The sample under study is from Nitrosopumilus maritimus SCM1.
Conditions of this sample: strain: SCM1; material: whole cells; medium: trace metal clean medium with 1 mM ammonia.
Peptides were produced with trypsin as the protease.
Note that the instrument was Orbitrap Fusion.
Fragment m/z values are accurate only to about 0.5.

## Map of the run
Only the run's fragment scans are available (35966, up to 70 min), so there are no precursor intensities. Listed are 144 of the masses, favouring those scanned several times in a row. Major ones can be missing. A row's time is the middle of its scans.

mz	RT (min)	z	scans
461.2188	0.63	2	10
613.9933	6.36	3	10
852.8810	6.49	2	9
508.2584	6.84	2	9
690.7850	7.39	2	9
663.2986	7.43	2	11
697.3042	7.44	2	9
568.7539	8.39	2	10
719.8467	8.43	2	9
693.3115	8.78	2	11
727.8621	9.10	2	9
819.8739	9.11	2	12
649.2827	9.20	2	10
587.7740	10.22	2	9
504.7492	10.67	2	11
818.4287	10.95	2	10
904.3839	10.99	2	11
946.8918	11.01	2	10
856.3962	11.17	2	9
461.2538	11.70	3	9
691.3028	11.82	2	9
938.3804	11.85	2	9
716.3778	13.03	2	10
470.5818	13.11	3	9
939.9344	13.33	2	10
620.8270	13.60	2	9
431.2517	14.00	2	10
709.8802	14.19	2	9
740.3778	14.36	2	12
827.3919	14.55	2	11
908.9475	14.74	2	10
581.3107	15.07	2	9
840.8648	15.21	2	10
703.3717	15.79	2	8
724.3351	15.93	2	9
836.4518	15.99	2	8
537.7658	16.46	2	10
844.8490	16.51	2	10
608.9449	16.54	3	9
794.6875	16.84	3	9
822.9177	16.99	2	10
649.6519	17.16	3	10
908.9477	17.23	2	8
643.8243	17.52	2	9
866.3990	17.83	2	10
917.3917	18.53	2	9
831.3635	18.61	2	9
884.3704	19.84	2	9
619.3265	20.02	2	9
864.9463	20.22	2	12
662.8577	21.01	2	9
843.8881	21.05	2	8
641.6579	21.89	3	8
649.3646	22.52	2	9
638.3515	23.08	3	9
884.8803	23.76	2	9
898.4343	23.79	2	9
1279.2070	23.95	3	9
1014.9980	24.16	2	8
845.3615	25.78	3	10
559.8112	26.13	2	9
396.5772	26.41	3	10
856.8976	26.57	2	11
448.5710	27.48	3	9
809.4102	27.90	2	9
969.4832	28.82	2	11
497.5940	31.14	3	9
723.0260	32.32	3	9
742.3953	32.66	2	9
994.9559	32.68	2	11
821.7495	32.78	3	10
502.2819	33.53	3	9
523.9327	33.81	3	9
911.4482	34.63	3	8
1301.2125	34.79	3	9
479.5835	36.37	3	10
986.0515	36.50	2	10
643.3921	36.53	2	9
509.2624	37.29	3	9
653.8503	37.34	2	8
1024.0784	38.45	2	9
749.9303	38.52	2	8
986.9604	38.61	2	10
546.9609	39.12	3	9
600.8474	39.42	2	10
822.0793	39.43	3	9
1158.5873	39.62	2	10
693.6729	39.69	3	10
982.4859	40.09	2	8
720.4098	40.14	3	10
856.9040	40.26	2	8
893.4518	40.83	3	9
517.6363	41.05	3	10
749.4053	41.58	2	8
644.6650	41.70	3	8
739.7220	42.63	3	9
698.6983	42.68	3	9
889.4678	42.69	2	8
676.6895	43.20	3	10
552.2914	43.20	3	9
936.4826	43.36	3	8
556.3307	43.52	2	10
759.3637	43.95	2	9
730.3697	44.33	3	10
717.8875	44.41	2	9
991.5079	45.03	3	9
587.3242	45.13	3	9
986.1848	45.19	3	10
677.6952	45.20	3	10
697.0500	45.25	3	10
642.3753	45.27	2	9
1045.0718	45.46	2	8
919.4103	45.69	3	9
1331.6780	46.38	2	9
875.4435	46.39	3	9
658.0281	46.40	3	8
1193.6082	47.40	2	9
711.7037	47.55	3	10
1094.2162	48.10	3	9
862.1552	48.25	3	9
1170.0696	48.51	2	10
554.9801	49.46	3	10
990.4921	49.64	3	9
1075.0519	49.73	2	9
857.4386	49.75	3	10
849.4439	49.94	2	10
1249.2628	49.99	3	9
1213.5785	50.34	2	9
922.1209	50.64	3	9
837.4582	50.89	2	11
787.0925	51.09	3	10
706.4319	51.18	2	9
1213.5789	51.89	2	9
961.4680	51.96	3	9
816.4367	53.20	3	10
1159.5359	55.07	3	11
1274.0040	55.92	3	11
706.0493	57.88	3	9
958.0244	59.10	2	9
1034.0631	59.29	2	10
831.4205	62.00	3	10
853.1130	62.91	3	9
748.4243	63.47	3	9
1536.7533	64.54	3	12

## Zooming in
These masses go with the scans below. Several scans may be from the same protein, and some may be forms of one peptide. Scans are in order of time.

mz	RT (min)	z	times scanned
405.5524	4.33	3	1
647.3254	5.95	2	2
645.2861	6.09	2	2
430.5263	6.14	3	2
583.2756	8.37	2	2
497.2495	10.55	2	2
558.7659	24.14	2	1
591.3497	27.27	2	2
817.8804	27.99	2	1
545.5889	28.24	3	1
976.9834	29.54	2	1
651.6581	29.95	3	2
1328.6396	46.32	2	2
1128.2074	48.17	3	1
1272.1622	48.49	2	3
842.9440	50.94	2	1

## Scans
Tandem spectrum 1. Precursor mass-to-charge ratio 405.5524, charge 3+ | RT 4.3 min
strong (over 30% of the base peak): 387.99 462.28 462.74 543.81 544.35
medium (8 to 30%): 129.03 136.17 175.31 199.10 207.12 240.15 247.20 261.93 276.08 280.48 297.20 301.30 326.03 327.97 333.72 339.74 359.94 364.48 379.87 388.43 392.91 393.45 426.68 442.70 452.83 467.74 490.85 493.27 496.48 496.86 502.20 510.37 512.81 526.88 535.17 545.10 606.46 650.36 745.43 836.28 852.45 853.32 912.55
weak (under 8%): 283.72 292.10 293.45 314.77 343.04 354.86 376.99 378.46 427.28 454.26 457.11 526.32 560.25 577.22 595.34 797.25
Interpretation: KYAGERPHTR [firm]
Ion assignments:
m/z 136.17: Imm-Y
m/z 175.31: y1
m/z 207.12: y3^2
m/z 276.08: y2
m/z 292.10: b2
m/z 333.72: y5^2
m/z 392.91: b7-H2O^2
m/z 426.68: y7^2
m/z 462.28: y8^2
m/z 493.27: y4-NH3
m/z 510.37: y4
m/z 543.81: y9^2
m/z 852.45: y7

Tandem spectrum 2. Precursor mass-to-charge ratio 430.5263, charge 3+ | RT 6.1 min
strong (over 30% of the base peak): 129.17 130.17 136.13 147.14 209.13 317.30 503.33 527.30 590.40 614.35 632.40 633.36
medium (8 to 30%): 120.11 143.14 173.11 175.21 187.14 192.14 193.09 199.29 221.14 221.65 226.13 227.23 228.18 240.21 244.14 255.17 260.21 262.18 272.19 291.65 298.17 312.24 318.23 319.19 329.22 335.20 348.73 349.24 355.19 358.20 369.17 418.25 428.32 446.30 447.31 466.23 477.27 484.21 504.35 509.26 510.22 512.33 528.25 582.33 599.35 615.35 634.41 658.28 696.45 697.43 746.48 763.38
Interpretation: AHC[Carbamidomethyl]TGMEGEGLK [firm]
Ion assignments:
m/z 129.17: y1-H2O
m/z 147.14: y1
m/z 209.13: b2
m/z 260.21: y2
m/z 317.30: y3
m/z 369.17: b3
m/z 428.32: y4-H2O
m/z 446.30: y4
m/z 503.33: y5
m/z 504.35: y5 13C
m/z 509.26: b5-H2O
m/z 510.22: b5-H2O 13C
m/z 527.30: b5
m/z 528.25: b5 13C
m/z 632.40: y6
m/z 633.36: y6 13C
m/z 658.28: b6
m/z 763.38: y7

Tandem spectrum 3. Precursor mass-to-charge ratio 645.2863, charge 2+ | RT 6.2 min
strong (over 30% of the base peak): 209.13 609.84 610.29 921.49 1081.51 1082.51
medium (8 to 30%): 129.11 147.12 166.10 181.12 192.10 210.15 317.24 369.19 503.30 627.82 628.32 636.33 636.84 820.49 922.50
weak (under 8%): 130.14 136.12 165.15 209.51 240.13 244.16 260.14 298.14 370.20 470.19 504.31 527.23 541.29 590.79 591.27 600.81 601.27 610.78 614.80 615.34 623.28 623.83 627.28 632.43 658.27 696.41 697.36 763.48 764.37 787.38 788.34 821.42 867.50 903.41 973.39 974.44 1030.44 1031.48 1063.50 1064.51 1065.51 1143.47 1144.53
Same neutral mass as scan 2, in a different charge state and at about the same time. Recurring here: scan 2's b5, b6, y1, y2, y3, y5, y6 and y7.
Interpretation: AHC[Carbamidomethyl]TGMEGEGLK [firm]
Ion assignments:
m/z 129.11: y1-H2O
m/z 147.12: y1
m/z 181.12: a2
m/z 192.10: b2-NH3
m/z 209.13: b2
m/z 260.14: y2
m/z 317.24: y3
m/z 369.19: b3
m/z 370.20: b3 13C
m/z 470.19: b4
m/z 503.30: y5
m/z 504.31: y5 13C
m/z 527.23: b5
m/z 541.29: y10^2
m/z 609.84: y11^2
m/z 615.34: y6-NH3
m/z 632.43: y6
m/z 636.33: prec-H2O^2
m/z 658.27: b6
m/z 763.48: y7
m/z 787.38: b7
m/z 788.34: b7 13C
m/z 820.49: y8
m/z 821.42: y8 13C
m/z 903.41: y9-H2O
m/z 921.49: y9
m/z 922.50: y9 13C
m/z 973.39: b9
m/z 974.44: b9 13C
m/z 1030.44: b10
m/z 1031.48: b10 13C
m/z 1063.50: y10-H2O
m/z 1064.51: y10-NH3
m/z 1065.51: y10-NH3 13C
m/z 1081.51: y10
m/z 1082.51: y10 13C
m/z 1143.47: b11

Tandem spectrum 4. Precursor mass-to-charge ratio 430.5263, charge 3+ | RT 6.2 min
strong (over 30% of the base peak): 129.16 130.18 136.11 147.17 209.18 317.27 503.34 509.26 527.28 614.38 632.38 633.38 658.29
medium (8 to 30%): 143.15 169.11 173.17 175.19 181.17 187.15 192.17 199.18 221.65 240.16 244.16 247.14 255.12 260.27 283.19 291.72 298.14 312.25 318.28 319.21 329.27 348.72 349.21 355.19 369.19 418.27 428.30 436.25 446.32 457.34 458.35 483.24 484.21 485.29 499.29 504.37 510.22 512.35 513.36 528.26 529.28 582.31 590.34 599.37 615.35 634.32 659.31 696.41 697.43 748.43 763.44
Same precursor as scan 2 and at about the same time. The peaks in common include scan 2's b6, y1, y2, y3, y4, y5, y6 and y7.
Interpretation: AHC[Carbamidomethyl]TGMEGEGLK [firm]
Ion assignments:
m/z 129.16: y1-H2O
m/z 147.17: y1
m/z 181.17: a2
m/z 209.18: b2
m/z 260.27: y2
m/z 317.27: y3
m/z 369.19: b3
m/z 428.30: y4-H2O
m/z 446.32: y4
m/z 499.29: a5
m/z 503.34: y5
m/z 504.37: y5 13C
m/z 509.26: b5-H2O
m/z 510.22: b5-H2O 13C
m/z 527.28: b5
m/z 528.26: b5 13C
m/z 632.38: y6
m/z 633.38: y6 13C
m/z 658.29: b6
m/z 659.31: b6 13C
m/z 763.44: y7

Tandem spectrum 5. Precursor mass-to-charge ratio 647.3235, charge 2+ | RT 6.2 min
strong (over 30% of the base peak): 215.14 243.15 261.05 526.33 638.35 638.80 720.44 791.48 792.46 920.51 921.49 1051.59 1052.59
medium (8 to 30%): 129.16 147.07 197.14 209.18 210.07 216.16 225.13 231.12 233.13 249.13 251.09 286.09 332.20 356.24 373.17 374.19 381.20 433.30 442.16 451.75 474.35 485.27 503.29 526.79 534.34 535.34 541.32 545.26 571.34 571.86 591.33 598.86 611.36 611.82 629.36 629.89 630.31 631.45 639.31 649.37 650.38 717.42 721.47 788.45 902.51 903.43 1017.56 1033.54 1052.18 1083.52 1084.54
Interpretation: EIMEAADTTGKK [firm]
Ion assignments:
m/z 129.16: y1-H2O
m/z 147.07: y1
m/z 215.14: a2
m/z 225.13: b2-H2O
m/z 243.15: b2
m/z 332.20: y3
m/z 356.24: b3-H2O
m/z 374.19: b3
m/z 433.30: y4
m/z 485.27: b4-H2O
m/z 503.29: b4
m/z 526.33: y10^2
m/z 534.34: y5
m/z 535.34: y5 13C
m/z 638.80: prec-H2O^2
m/z 649.37: y6
m/z 650.38: y6 13C
m/z 720.44: y7
m/z 721.47: y7 13C
m/z 791.48: y8
m/z 792.46: y8 13C
m/z 902.51: y9-H2O
m/z 920.51: y9
m/z 921.49: y9 13C
m/z 1033.54: y10-H2O
m/z 1051.59: y10

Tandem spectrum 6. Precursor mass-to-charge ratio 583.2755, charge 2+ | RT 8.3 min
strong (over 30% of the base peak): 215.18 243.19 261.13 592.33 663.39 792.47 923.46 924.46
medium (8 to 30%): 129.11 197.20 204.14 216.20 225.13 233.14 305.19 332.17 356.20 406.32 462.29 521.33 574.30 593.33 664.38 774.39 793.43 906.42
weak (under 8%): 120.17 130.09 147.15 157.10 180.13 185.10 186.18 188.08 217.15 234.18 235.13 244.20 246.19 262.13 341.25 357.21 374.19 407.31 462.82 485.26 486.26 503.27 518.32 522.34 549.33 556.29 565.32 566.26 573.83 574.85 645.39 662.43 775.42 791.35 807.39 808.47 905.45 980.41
Compared with scan 5, this peptide measures about 128.10 Da lighter. Recurring here: scan 5's b2, b3 and y1. Moved by the same mass: scan 5's y3 to 204.14 (y2 here), y4 to 305.19 (y3 here), y5 to 406.32 (y4 here), y6 to 521.33 (y5 here), y7 to 592.33 (y6 here).
Interpretation: EIMEAADTTGK [firm]
Ion assignments:
m/z 129.11: y1-H2O
m/z 147.15: y1
m/z 204.14: y2
m/z 215.18: a2
m/z 225.13: b2-H2O
m/z 243.19: b2
m/z 261.13: y5^2
m/z 305.19: y3
m/z 332.17: y7^2
m/z 356.20: b3-H2O
m/z 374.19: b3
m/z 406.32: y4
m/z 407.31: y4 13C
m/z 462.29: y9^2
m/z 485.26: b4-H2O
m/z 521.33: y5
m/z 522.34: y5 13C
m/z 556.29: b5-H2O
m/z 592.33: y6
m/z 593.33: y6 13C
m/z 663.39: y7
m/z 664.38: y7 13C
m/z 774.39: y8-H2O
m/z 792.47: y8
m/z 793.43: y8 13C
m/z 905.45: y9-H2O
m/z 906.42: y9-NH3
m/z 923.46: y9
m/z 924.46: y9 13C

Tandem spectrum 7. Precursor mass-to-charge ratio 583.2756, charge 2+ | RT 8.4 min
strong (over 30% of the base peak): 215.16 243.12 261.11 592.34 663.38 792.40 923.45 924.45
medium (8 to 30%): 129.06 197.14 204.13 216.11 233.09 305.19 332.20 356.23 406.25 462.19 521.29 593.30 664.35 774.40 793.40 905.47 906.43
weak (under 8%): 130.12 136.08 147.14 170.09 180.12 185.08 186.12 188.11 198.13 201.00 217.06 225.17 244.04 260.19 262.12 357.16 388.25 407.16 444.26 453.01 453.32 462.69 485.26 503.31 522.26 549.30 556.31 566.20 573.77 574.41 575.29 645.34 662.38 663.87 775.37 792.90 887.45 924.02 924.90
Same precursor as scan 6 and at about the same time. Shared peaks include scan 6's y5, y5^2, y6, y7, y7^2, y8, y9 and y9^2.
Interpretation: EIMEAADTTGK [firm]
Ion assignments:
m/z 129.06: y1-H2O
m/z 147.14: y1
m/z 186.12: y2-H2O
m/z 204.13: y2
m/z 215.16: a2
m/z 225.17: b2-H2O
m/z 243.12: b2
m/z 261.11: y5^2
m/z 305.19: y3
m/z 332.20: y7^2
m/z 356.23: b3-H2O
m/z 388.25: y4-H2O
m/z 406.25: y4
m/z 407.16: y4 13C
m/z 462.19: y9^2
m/z 485.26: b4-H2O
m/z 521.29: y5
m/z 522.26: y5 13C
m/z 556.31: b5-H2O
m/z 575.29: y6-NH3
m/z 592.34: y6
m/z 593.30: y6 13C
m/z 663.38: y7
m/z 774.40: y8-H2O
m/z 792.40: y8
m/z 905.47: y9-H2O
m/z 906.43: y9-NH3
m/z 923.45: y9

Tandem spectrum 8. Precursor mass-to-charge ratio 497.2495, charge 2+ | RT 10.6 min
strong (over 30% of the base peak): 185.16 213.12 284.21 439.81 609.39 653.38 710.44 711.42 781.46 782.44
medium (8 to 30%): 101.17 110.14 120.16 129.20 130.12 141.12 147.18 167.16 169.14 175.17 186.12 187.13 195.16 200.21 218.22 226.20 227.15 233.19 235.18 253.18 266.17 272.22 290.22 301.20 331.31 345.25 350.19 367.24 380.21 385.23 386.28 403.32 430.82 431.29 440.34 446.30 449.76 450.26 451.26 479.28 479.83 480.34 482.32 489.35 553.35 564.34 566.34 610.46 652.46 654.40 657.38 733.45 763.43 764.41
Interpretation: DPATYDIAK [firm]
Ion assignments:
m/z 129.20: y1-H2O
m/z 147.18: y1
m/z 185.16: a2
m/z 195.16: b2-H2O
m/z 200.21: y2-H2O
m/z 213.12: b2
m/z 218.22: y2
m/z 266.17: b3-H2O
m/z 284.21: b3
m/z 331.31: y3
m/z 367.24: b4-H2O
m/z 385.23: b4
m/z 439.81: y8^2
m/z 446.30: y4
m/z 609.39: y5
m/z 610.46: y5 13C
m/z 710.44: y6
m/z 711.42: y6 13C
m/z 763.43: y7-H2O
m/z 764.41: y7-NH3
m/z 781.46: y7
m/z 782.44: y7 13C

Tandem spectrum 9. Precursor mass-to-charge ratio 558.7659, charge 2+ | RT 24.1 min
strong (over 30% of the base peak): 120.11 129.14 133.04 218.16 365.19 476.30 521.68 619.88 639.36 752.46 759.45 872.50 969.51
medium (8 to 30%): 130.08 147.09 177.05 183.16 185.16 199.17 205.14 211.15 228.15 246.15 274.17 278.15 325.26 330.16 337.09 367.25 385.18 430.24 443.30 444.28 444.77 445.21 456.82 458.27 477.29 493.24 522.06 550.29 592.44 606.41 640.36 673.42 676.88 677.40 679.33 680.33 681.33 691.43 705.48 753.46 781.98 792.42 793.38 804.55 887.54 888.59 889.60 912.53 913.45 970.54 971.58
Interpretation: FGC[Carbamidomethyl]LYPTMK [firm]
Ion assignments:
m/z 129.14: y1-H2O
m/z 147.09: y1
m/z 205.14: b2
m/z 278.15: y2
m/z 337.09: a3
m/z 365.19: b3
m/z 456.82: y7^2
m/z 458.27: y4-H2O
m/z 476.30: y4
m/z 477.29: y4 13C
m/z 639.36: y5
m/z 640.36: y5 13C
m/z 752.46: y6
m/z 753.46: y6 13C
m/z 912.53: y7
m/z 913.45: y7 13C
m/z 969.51: y8

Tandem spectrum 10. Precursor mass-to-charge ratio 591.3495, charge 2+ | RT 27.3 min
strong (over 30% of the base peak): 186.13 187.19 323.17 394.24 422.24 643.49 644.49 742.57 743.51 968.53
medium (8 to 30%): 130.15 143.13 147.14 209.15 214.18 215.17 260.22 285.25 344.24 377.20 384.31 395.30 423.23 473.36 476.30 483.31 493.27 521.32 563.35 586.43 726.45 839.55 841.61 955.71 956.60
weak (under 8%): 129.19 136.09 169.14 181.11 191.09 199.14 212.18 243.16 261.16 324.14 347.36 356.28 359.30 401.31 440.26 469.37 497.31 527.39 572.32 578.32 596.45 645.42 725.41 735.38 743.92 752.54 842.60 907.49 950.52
Interpretation: EPNVVGINVLK [firm]
Ion assignments:
m/z 129.19: y1-H2O
m/z 130.15: y1-NH3
m/z 147.14: y1
m/z 199.14: a2
m/z 209.15: b2-H2O
m/z 243.16: y2-NH3
m/z 260.22: y2
m/z 323.17: b3-H2O
m/z 359.30: y3
m/z 422.24: b4-H2O
m/z 440.26: b4
m/z 473.36: y4
m/z 521.32: b5-H2O
m/z 578.32: b6-H2O
m/z 586.43: y5
m/z 596.45: b6
m/z 643.49: y6
m/z 644.49: y6 13C
m/z 725.41: y7-NH3
m/z 742.57: y7
m/z 743.51: y7 13C
m/z 841.61: y8
m/z 842.60: y8 13C
m/z 955.71: y9

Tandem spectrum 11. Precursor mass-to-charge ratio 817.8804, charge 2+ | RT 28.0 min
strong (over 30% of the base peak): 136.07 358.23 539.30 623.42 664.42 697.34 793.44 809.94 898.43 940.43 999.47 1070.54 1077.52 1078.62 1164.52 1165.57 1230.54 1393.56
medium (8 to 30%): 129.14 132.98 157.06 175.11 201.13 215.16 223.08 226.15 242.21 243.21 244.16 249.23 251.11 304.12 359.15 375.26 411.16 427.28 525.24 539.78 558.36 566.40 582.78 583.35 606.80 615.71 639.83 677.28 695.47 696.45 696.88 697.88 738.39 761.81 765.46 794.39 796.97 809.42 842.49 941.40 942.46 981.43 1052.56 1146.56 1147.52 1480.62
Interpretation: LEDLSHFESC[Carbamidomethyl]IER [firm]
Ion assignments:
m/z 157.06: y1-H2O
m/z 175.11: y1
m/z 215.16: a2
m/z 226.15: b2-NH3
m/z 243.21: b2
m/z 304.12: y2
m/z 358.23: b3
m/z 539.30: y8^2
m/z 558.36: b5
m/z 582.78: y9^2
m/z 664.42: y5
m/z 677.28: b6-H2O
m/z 695.47: b6
m/z 696.88: y11^2
m/z 793.44: y6
m/z 794.39: y6 13C
m/z 842.49: b7
m/z 940.43: y7
m/z 941.40: y7 13C
m/z 1077.52: y8
m/z 1078.62: y8 13C
m/z 1146.56: y9-H2O
m/z 1164.52: y9

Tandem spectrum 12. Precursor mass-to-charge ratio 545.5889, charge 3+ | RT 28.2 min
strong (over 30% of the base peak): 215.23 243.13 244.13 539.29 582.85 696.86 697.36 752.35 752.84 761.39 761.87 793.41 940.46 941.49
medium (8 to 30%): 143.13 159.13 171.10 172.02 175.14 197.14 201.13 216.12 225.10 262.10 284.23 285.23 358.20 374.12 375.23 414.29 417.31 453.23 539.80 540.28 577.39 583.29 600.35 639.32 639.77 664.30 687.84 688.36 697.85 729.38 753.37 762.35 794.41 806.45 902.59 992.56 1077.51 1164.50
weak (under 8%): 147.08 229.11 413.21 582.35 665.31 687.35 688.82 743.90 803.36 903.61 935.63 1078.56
Same neutral mass as scan 11, in a different charge state and at about the same time. Shared peaks include scan 11's y5, y6, y7, y8, y8^2, y9, y9^2 and y11^2.
Interpretation: LEDLSHFESC[Carbamidomethyl]IER [firm]
Ion assignments:
m/z 175.14: y1
m/z 215.23: a2
m/z 225.10: b2-H2O
m/z 243.13: b2
m/z 358.20: b3
m/z 417.31: y3
m/z 453.23: b4-H2O
m/z 539.29: y8^2
m/z 577.39: y4
m/z 582.85: y9^2
m/z 639.32: y10^2
m/z 664.30: y5
m/z 665.31: y5 13C
m/z 687.84: y11-H2O^2
m/z 696.86: y11^2
m/z 761.39: y12^2
m/z 793.41: y6
m/z 794.41: y6 13C
m/z 940.46: y7
m/z 941.49: y7 13C
m/z 1077.51: y8
m/z 1078.56: y8 13C
m/z 1164.50: y9

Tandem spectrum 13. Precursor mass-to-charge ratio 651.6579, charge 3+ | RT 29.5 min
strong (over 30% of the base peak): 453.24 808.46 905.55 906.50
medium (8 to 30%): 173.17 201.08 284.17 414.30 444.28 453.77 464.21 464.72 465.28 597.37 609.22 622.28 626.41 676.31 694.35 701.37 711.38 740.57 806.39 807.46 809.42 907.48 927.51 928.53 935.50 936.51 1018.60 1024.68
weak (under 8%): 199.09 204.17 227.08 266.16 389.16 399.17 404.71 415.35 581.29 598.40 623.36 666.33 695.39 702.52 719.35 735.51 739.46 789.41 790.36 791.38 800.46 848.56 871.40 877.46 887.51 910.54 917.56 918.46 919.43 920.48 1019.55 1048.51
Interpretation: ISGC[Carbamidomethyl]EFLQLPPNPTDHK [firm]
Ion assignments:
m/z 173.17: a2
m/z 201.08: b2
m/z 284.17: y2
m/z 399.17: y3
m/z 444.28: y8-H2O^2
m/z 453.24: y8^2
m/z 597.37: y5
m/z 598.40: y5 13C
m/z 666.33: a6
m/z 676.31: b6-H2O
m/z 694.35: b6
m/z 695.39: b6 13C
m/z 711.38: y6
m/z 789.41: b7-H2O
m/z 807.46: b7
m/z 808.46: y7
m/z 809.42: y7 13C
m/z 848.56: y14^2
m/z 887.51: y8-H2O
m/z 905.55: y8
m/z 906.50: y8 13C
m/z 917.56: b8-H2O
m/z 918.46: b8-NH3
m/z 920.48: y16^2
m/z 935.50: b8
m/z 936.51: b8 13C
m/z 1018.60: y9
m/z 1019.55: y9 13C
m/z 1048.51: b9

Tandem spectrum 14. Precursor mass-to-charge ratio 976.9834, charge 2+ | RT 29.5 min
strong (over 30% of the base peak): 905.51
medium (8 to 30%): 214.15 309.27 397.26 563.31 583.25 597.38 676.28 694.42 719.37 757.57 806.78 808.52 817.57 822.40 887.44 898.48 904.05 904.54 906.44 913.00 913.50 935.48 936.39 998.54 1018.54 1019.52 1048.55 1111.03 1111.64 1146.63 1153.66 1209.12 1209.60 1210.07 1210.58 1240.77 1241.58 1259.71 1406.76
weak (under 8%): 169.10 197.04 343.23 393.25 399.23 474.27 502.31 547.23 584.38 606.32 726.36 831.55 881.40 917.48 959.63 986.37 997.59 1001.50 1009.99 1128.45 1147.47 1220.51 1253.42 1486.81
Same neutral mass as scan 13, in a different charge state and at about the same time. Shared peaks include that scan's b6, b8, b9, y3, y5, y7, y8 and y9.
Interpretation: ISGC[Carbamidomethyl]EFLQLPPNPTDHK [firm]
Ion assignments:
m/z 399.23: y3
m/z 547.23: b5
m/z 597.38: y5
m/z 676.28: b6-H2O
m/z 694.42: b6
m/z 808.52: y7
m/z 887.44: y8-H2O
m/z 904.05: b16^2
m/z 905.51: y8
m/z 906.44: y8 13C
m/z 917.48: b8-H2O
m/z 935.48: b8
m/z 1001.50: y9-NH3
m/z 1018.54: y9
m/z 1019.52: y9 13C
m/z 1048.55: b9
m/z 1146.63: y10
m/z 1147.47: y10 13C
m/z 1259.71: y11
m/z 1406.76: y12

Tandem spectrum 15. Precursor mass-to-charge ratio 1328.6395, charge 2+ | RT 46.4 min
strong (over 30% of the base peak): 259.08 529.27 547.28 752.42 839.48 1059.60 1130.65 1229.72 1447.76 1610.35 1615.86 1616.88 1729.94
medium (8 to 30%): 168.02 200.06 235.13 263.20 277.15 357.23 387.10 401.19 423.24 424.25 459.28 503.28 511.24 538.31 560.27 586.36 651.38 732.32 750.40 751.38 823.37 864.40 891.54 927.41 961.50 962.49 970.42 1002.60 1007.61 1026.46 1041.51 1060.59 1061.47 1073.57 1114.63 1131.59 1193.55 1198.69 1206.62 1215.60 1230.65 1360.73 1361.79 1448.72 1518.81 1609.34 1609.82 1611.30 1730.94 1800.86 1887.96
Interpretation: SYVGGGTFSANPASMVAGYSTLDYLK [firm]
Ion assignments:
m/z 423.24: y3
m/z 503.28: b6-H2O
m/z 538.31: y4
m/z 651.38: y5
m/z 752.42: y6
m/z 839.48: y7
m/z 927.41: b10
m/z 1002.60: y8
m/z 1041.51: b11
m/z 1059.60: y9
m/z 1060.59: y9 13C
m/z 1130.65: y10
m/z 1131.59: y10 13C
m/z 1229.72: y11
m/z 1230.65: y11 13C
m/z 1360.73: y12
m/z 1361.79: y12 13C
m/z 1447.76: y13
m/z 1448.72: y13 13C
m/z 1518.81: y14
m/z 1615.86: y15
m/z 1616.88: y15 13C
m/z 1729.94: y16
m/z 1730.94: y16 13C
m/z 1800.86: y17 or b19-NH3
m/z 1887.96: y18

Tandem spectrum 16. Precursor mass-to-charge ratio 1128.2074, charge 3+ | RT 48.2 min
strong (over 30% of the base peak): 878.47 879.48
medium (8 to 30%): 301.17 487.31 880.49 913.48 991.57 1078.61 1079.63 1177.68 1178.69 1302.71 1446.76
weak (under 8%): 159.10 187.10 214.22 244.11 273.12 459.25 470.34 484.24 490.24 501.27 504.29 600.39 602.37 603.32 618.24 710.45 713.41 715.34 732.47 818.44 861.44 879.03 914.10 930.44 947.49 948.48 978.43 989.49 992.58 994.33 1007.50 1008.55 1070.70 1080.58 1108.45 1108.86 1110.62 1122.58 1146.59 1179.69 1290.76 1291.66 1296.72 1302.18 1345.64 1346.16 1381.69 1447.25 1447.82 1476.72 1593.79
Interpretation: SVNWPFSESESSGVVNEEQIVSIPYNDLEK [good]
Ion assignments:
m/z 187.10: b2
m/z 273.12: a3
m/z 301.17: b3
m/z 459.25: a4
m/z 470.34: b4-NH3
m/z 487.31: b4
m/z 504.29: y4
m/z 600.39: y5-H2O
m/z 618.24: y5
m/z 713.41: b6-H2O
m/z 818.44: b7
m/z 861.44: y7-NH3
m/z 878.47: y7
m/z 930.44: b8-NH3
m/z 947.49: b8
m/z 948.48: b8 13C
m/z 991.57: y8
m/z 992.58: y8 13C
m/z 1078.61: y9
m/z 1079.63: y9 13C
m/z 1110.62: y20^2
m/z 1146.59: b10-NH3
m/z 1177.68: y10
m/z 1178.69: y10 13C
m/z 1290.76: y11
m/z 1291.66: y11 13C
m/z 1476.72: b14-NH3

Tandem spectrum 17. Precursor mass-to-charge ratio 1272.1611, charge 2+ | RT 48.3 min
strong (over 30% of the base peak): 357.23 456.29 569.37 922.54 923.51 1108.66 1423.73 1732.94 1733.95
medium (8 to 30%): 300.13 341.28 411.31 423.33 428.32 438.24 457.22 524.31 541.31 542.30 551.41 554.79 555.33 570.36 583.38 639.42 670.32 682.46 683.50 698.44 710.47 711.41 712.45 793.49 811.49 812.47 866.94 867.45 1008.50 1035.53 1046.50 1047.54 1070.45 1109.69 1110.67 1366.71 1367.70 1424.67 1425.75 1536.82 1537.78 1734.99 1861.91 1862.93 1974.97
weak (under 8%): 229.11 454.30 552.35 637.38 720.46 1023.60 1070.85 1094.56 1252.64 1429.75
Interpretation: DLAGVIIEPVLGGGGC[Carbamidomethyl]IPADSEYLK [firm]
Ion assignments:
m/z 229.11: b2
m/z 300.13: b3
m/z 357.23: b4
m/z 423.33: y3
m/z 428.32: a5
m/z 438.24: b5-H2O
m/z 456.29: b5
m/z 457.22: b5 13C
m/z 541.31: a6
m/z 551.41: b6-H2O
m/z 569.37: b6
m/z 570.36: b6 13C
m/z 639.42: y5
m/z 682.46: b7
m/z 683.50: b7 13C
m/z 793.49: b8-H2O
m/z 811.49: b8
m/z 812.47: b8 13C
m/z 866.94: y17^2
m/z 922.54: y8
m/z 923.51: y8 13C
m/z 1035.53: y9
m/z 1094.56: y21^2
m/z 1252.64: y11
m/z 1366.71: y13
m/z 1367.70: y13 13C
m/z 1423.73: y14
m/z 1424.67: y14 13C
m/z 1536.82: y15
m/z 1537.78: y15 13C
m/z 1732.94: y17
m/z 1733.95: y17 13C
m/z 1861.91: y18
m/z 1862.93: y18 13C
m/z 1974.97: y19

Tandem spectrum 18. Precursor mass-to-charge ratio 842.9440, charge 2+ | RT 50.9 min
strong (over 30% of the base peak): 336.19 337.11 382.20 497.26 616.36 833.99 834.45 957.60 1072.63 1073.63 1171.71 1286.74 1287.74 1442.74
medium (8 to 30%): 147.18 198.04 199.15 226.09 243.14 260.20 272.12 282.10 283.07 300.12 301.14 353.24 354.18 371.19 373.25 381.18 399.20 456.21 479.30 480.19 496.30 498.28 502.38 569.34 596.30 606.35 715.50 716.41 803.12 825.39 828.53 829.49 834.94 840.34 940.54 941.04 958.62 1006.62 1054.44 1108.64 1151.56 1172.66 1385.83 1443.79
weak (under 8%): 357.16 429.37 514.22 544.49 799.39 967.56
Interpretation: QNGVDVDELVNELIK [firm]
Ion assignments:
m/z 147.18: y1
m/z 226.09: b2-NH3
m/z 243.14: b2
m/z 260.20: y2
m/z 272.12: a3
m/z 282.10: b3-H2O
m/z 283.07: b3-NH3
m/z 300.12: b3
m/z 371.19: a4
m/z 373.25: y3
m/z 381.18: b4-H2O
m/z 382.20: b4-NH3
m/z 399.20: b4
m/z 479.30: y8^2
m/z 496.30: b5-H2O
m/z 497.26: b5-NH3
m/z 498.28: b5-NH3 13C
m/z 502.38: y4
m/z 514.22: b5
m/z 596.30: b6-NH3
m/z 616.36: y5
m/z 715.50: y6
m/z 716.41: y6 13C
m/z 828.53: y7
m/z 829.49: y7 13C
m/z 833.99: prec-H2O^2
m/z 840.34: b8-NH3
m/z 940.54: y8-NH3
m/z 957.60: y8
m/z 958.62: y8 13C
m/z 1072.63: y9
m/z 1073.63: y9 13C
m/z 1171.71: y10
m/z 1172.66: y10 13C
m/z 1286.74: y11
m/z 1287.74: y11 13C
m/z 1385.83: y12
m/z 1442.74: y13
m/z 1443.79: y13 13C

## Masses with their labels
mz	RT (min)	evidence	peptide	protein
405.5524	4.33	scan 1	KYAGERPHTR	DNA protection during starvation protein (A9A4N9)
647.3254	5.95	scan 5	EIMEAADTTGKK	Aminotransferase class-III (A9A3I1)
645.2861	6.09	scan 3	AHC[Carbamidomethyl]TGMEGEGLK	DNA protection during starvation protein (A9A4N9)
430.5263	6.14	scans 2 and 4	AHC[Carbamidomethyl]TGMEGEGLK	DNA protection during starvation protein (A9A4N9)
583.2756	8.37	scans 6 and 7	EIMEAADTTGK	Aminotransferase class-III (A9A3I1)
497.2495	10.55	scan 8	DPATYDIAK	DNA protection during starvation protein (A9A4N9)
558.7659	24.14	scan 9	FGC[Carbamidomethyl]LYPTMK	Aminotransferase class-III (A9A3I1)
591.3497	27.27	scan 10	EPNVVGINVLK	DNA protection during starvation protein (A9A4N9)
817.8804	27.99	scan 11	LEDLSHFESC[Carbamidomethyl]IER	DNA protection during starvation protein (A9A4N9)
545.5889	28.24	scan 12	LEDLSHFESC[Carbamidomethyl]IER	DNA protection during starvation protein (A9A4N9)
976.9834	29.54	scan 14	ISGC[Carbamidomethyl]EFLQLPPNPTDHK	DNA protection during starvation protein (A9A4N9)
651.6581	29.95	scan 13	ISGC[Carbamidomethyl]EFLQLPPNPTDHK	DNA protection during starvation protein (A9A4N9)
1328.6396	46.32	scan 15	SYVGGGTFSANPASMVAGYSTLDYLK	Aminotransferase class-III (A9A3I1)
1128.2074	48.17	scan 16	SVNWPFSESESSGVVNEEQIVSIPYNDLEK	Aminotransferase class-III (A9A3I1)
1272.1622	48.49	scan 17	DLAGVIIEPVLGGGGC[Carbamidomethyl]IPADSEYLK	Aminotransferase class-III (A9A3I1)
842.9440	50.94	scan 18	QNGVDVDELVNELIK	DNA protection during starvation protein (A9A4N9)

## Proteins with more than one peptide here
- Scans 1, 2, 3, 4, 8, 10, 11, 12, 13, 14 and 18: 7 peptides of DNA protection during starvation protein (Nmar_1121, A9A4N9). These scans cover residues 6-31, 48-59, 67-79, 97-113, 141-149 and 177-186 of its 195 residues.
- Scans 5, 6, 7, 9, 15, 16 and 17: 6 peptides of Aminotransferase class-III (Nmar_1017, A9A3I1). These scans cover residues 163-192, 203-227, 253-261, 287-298 and 303-328 of its 435 residues.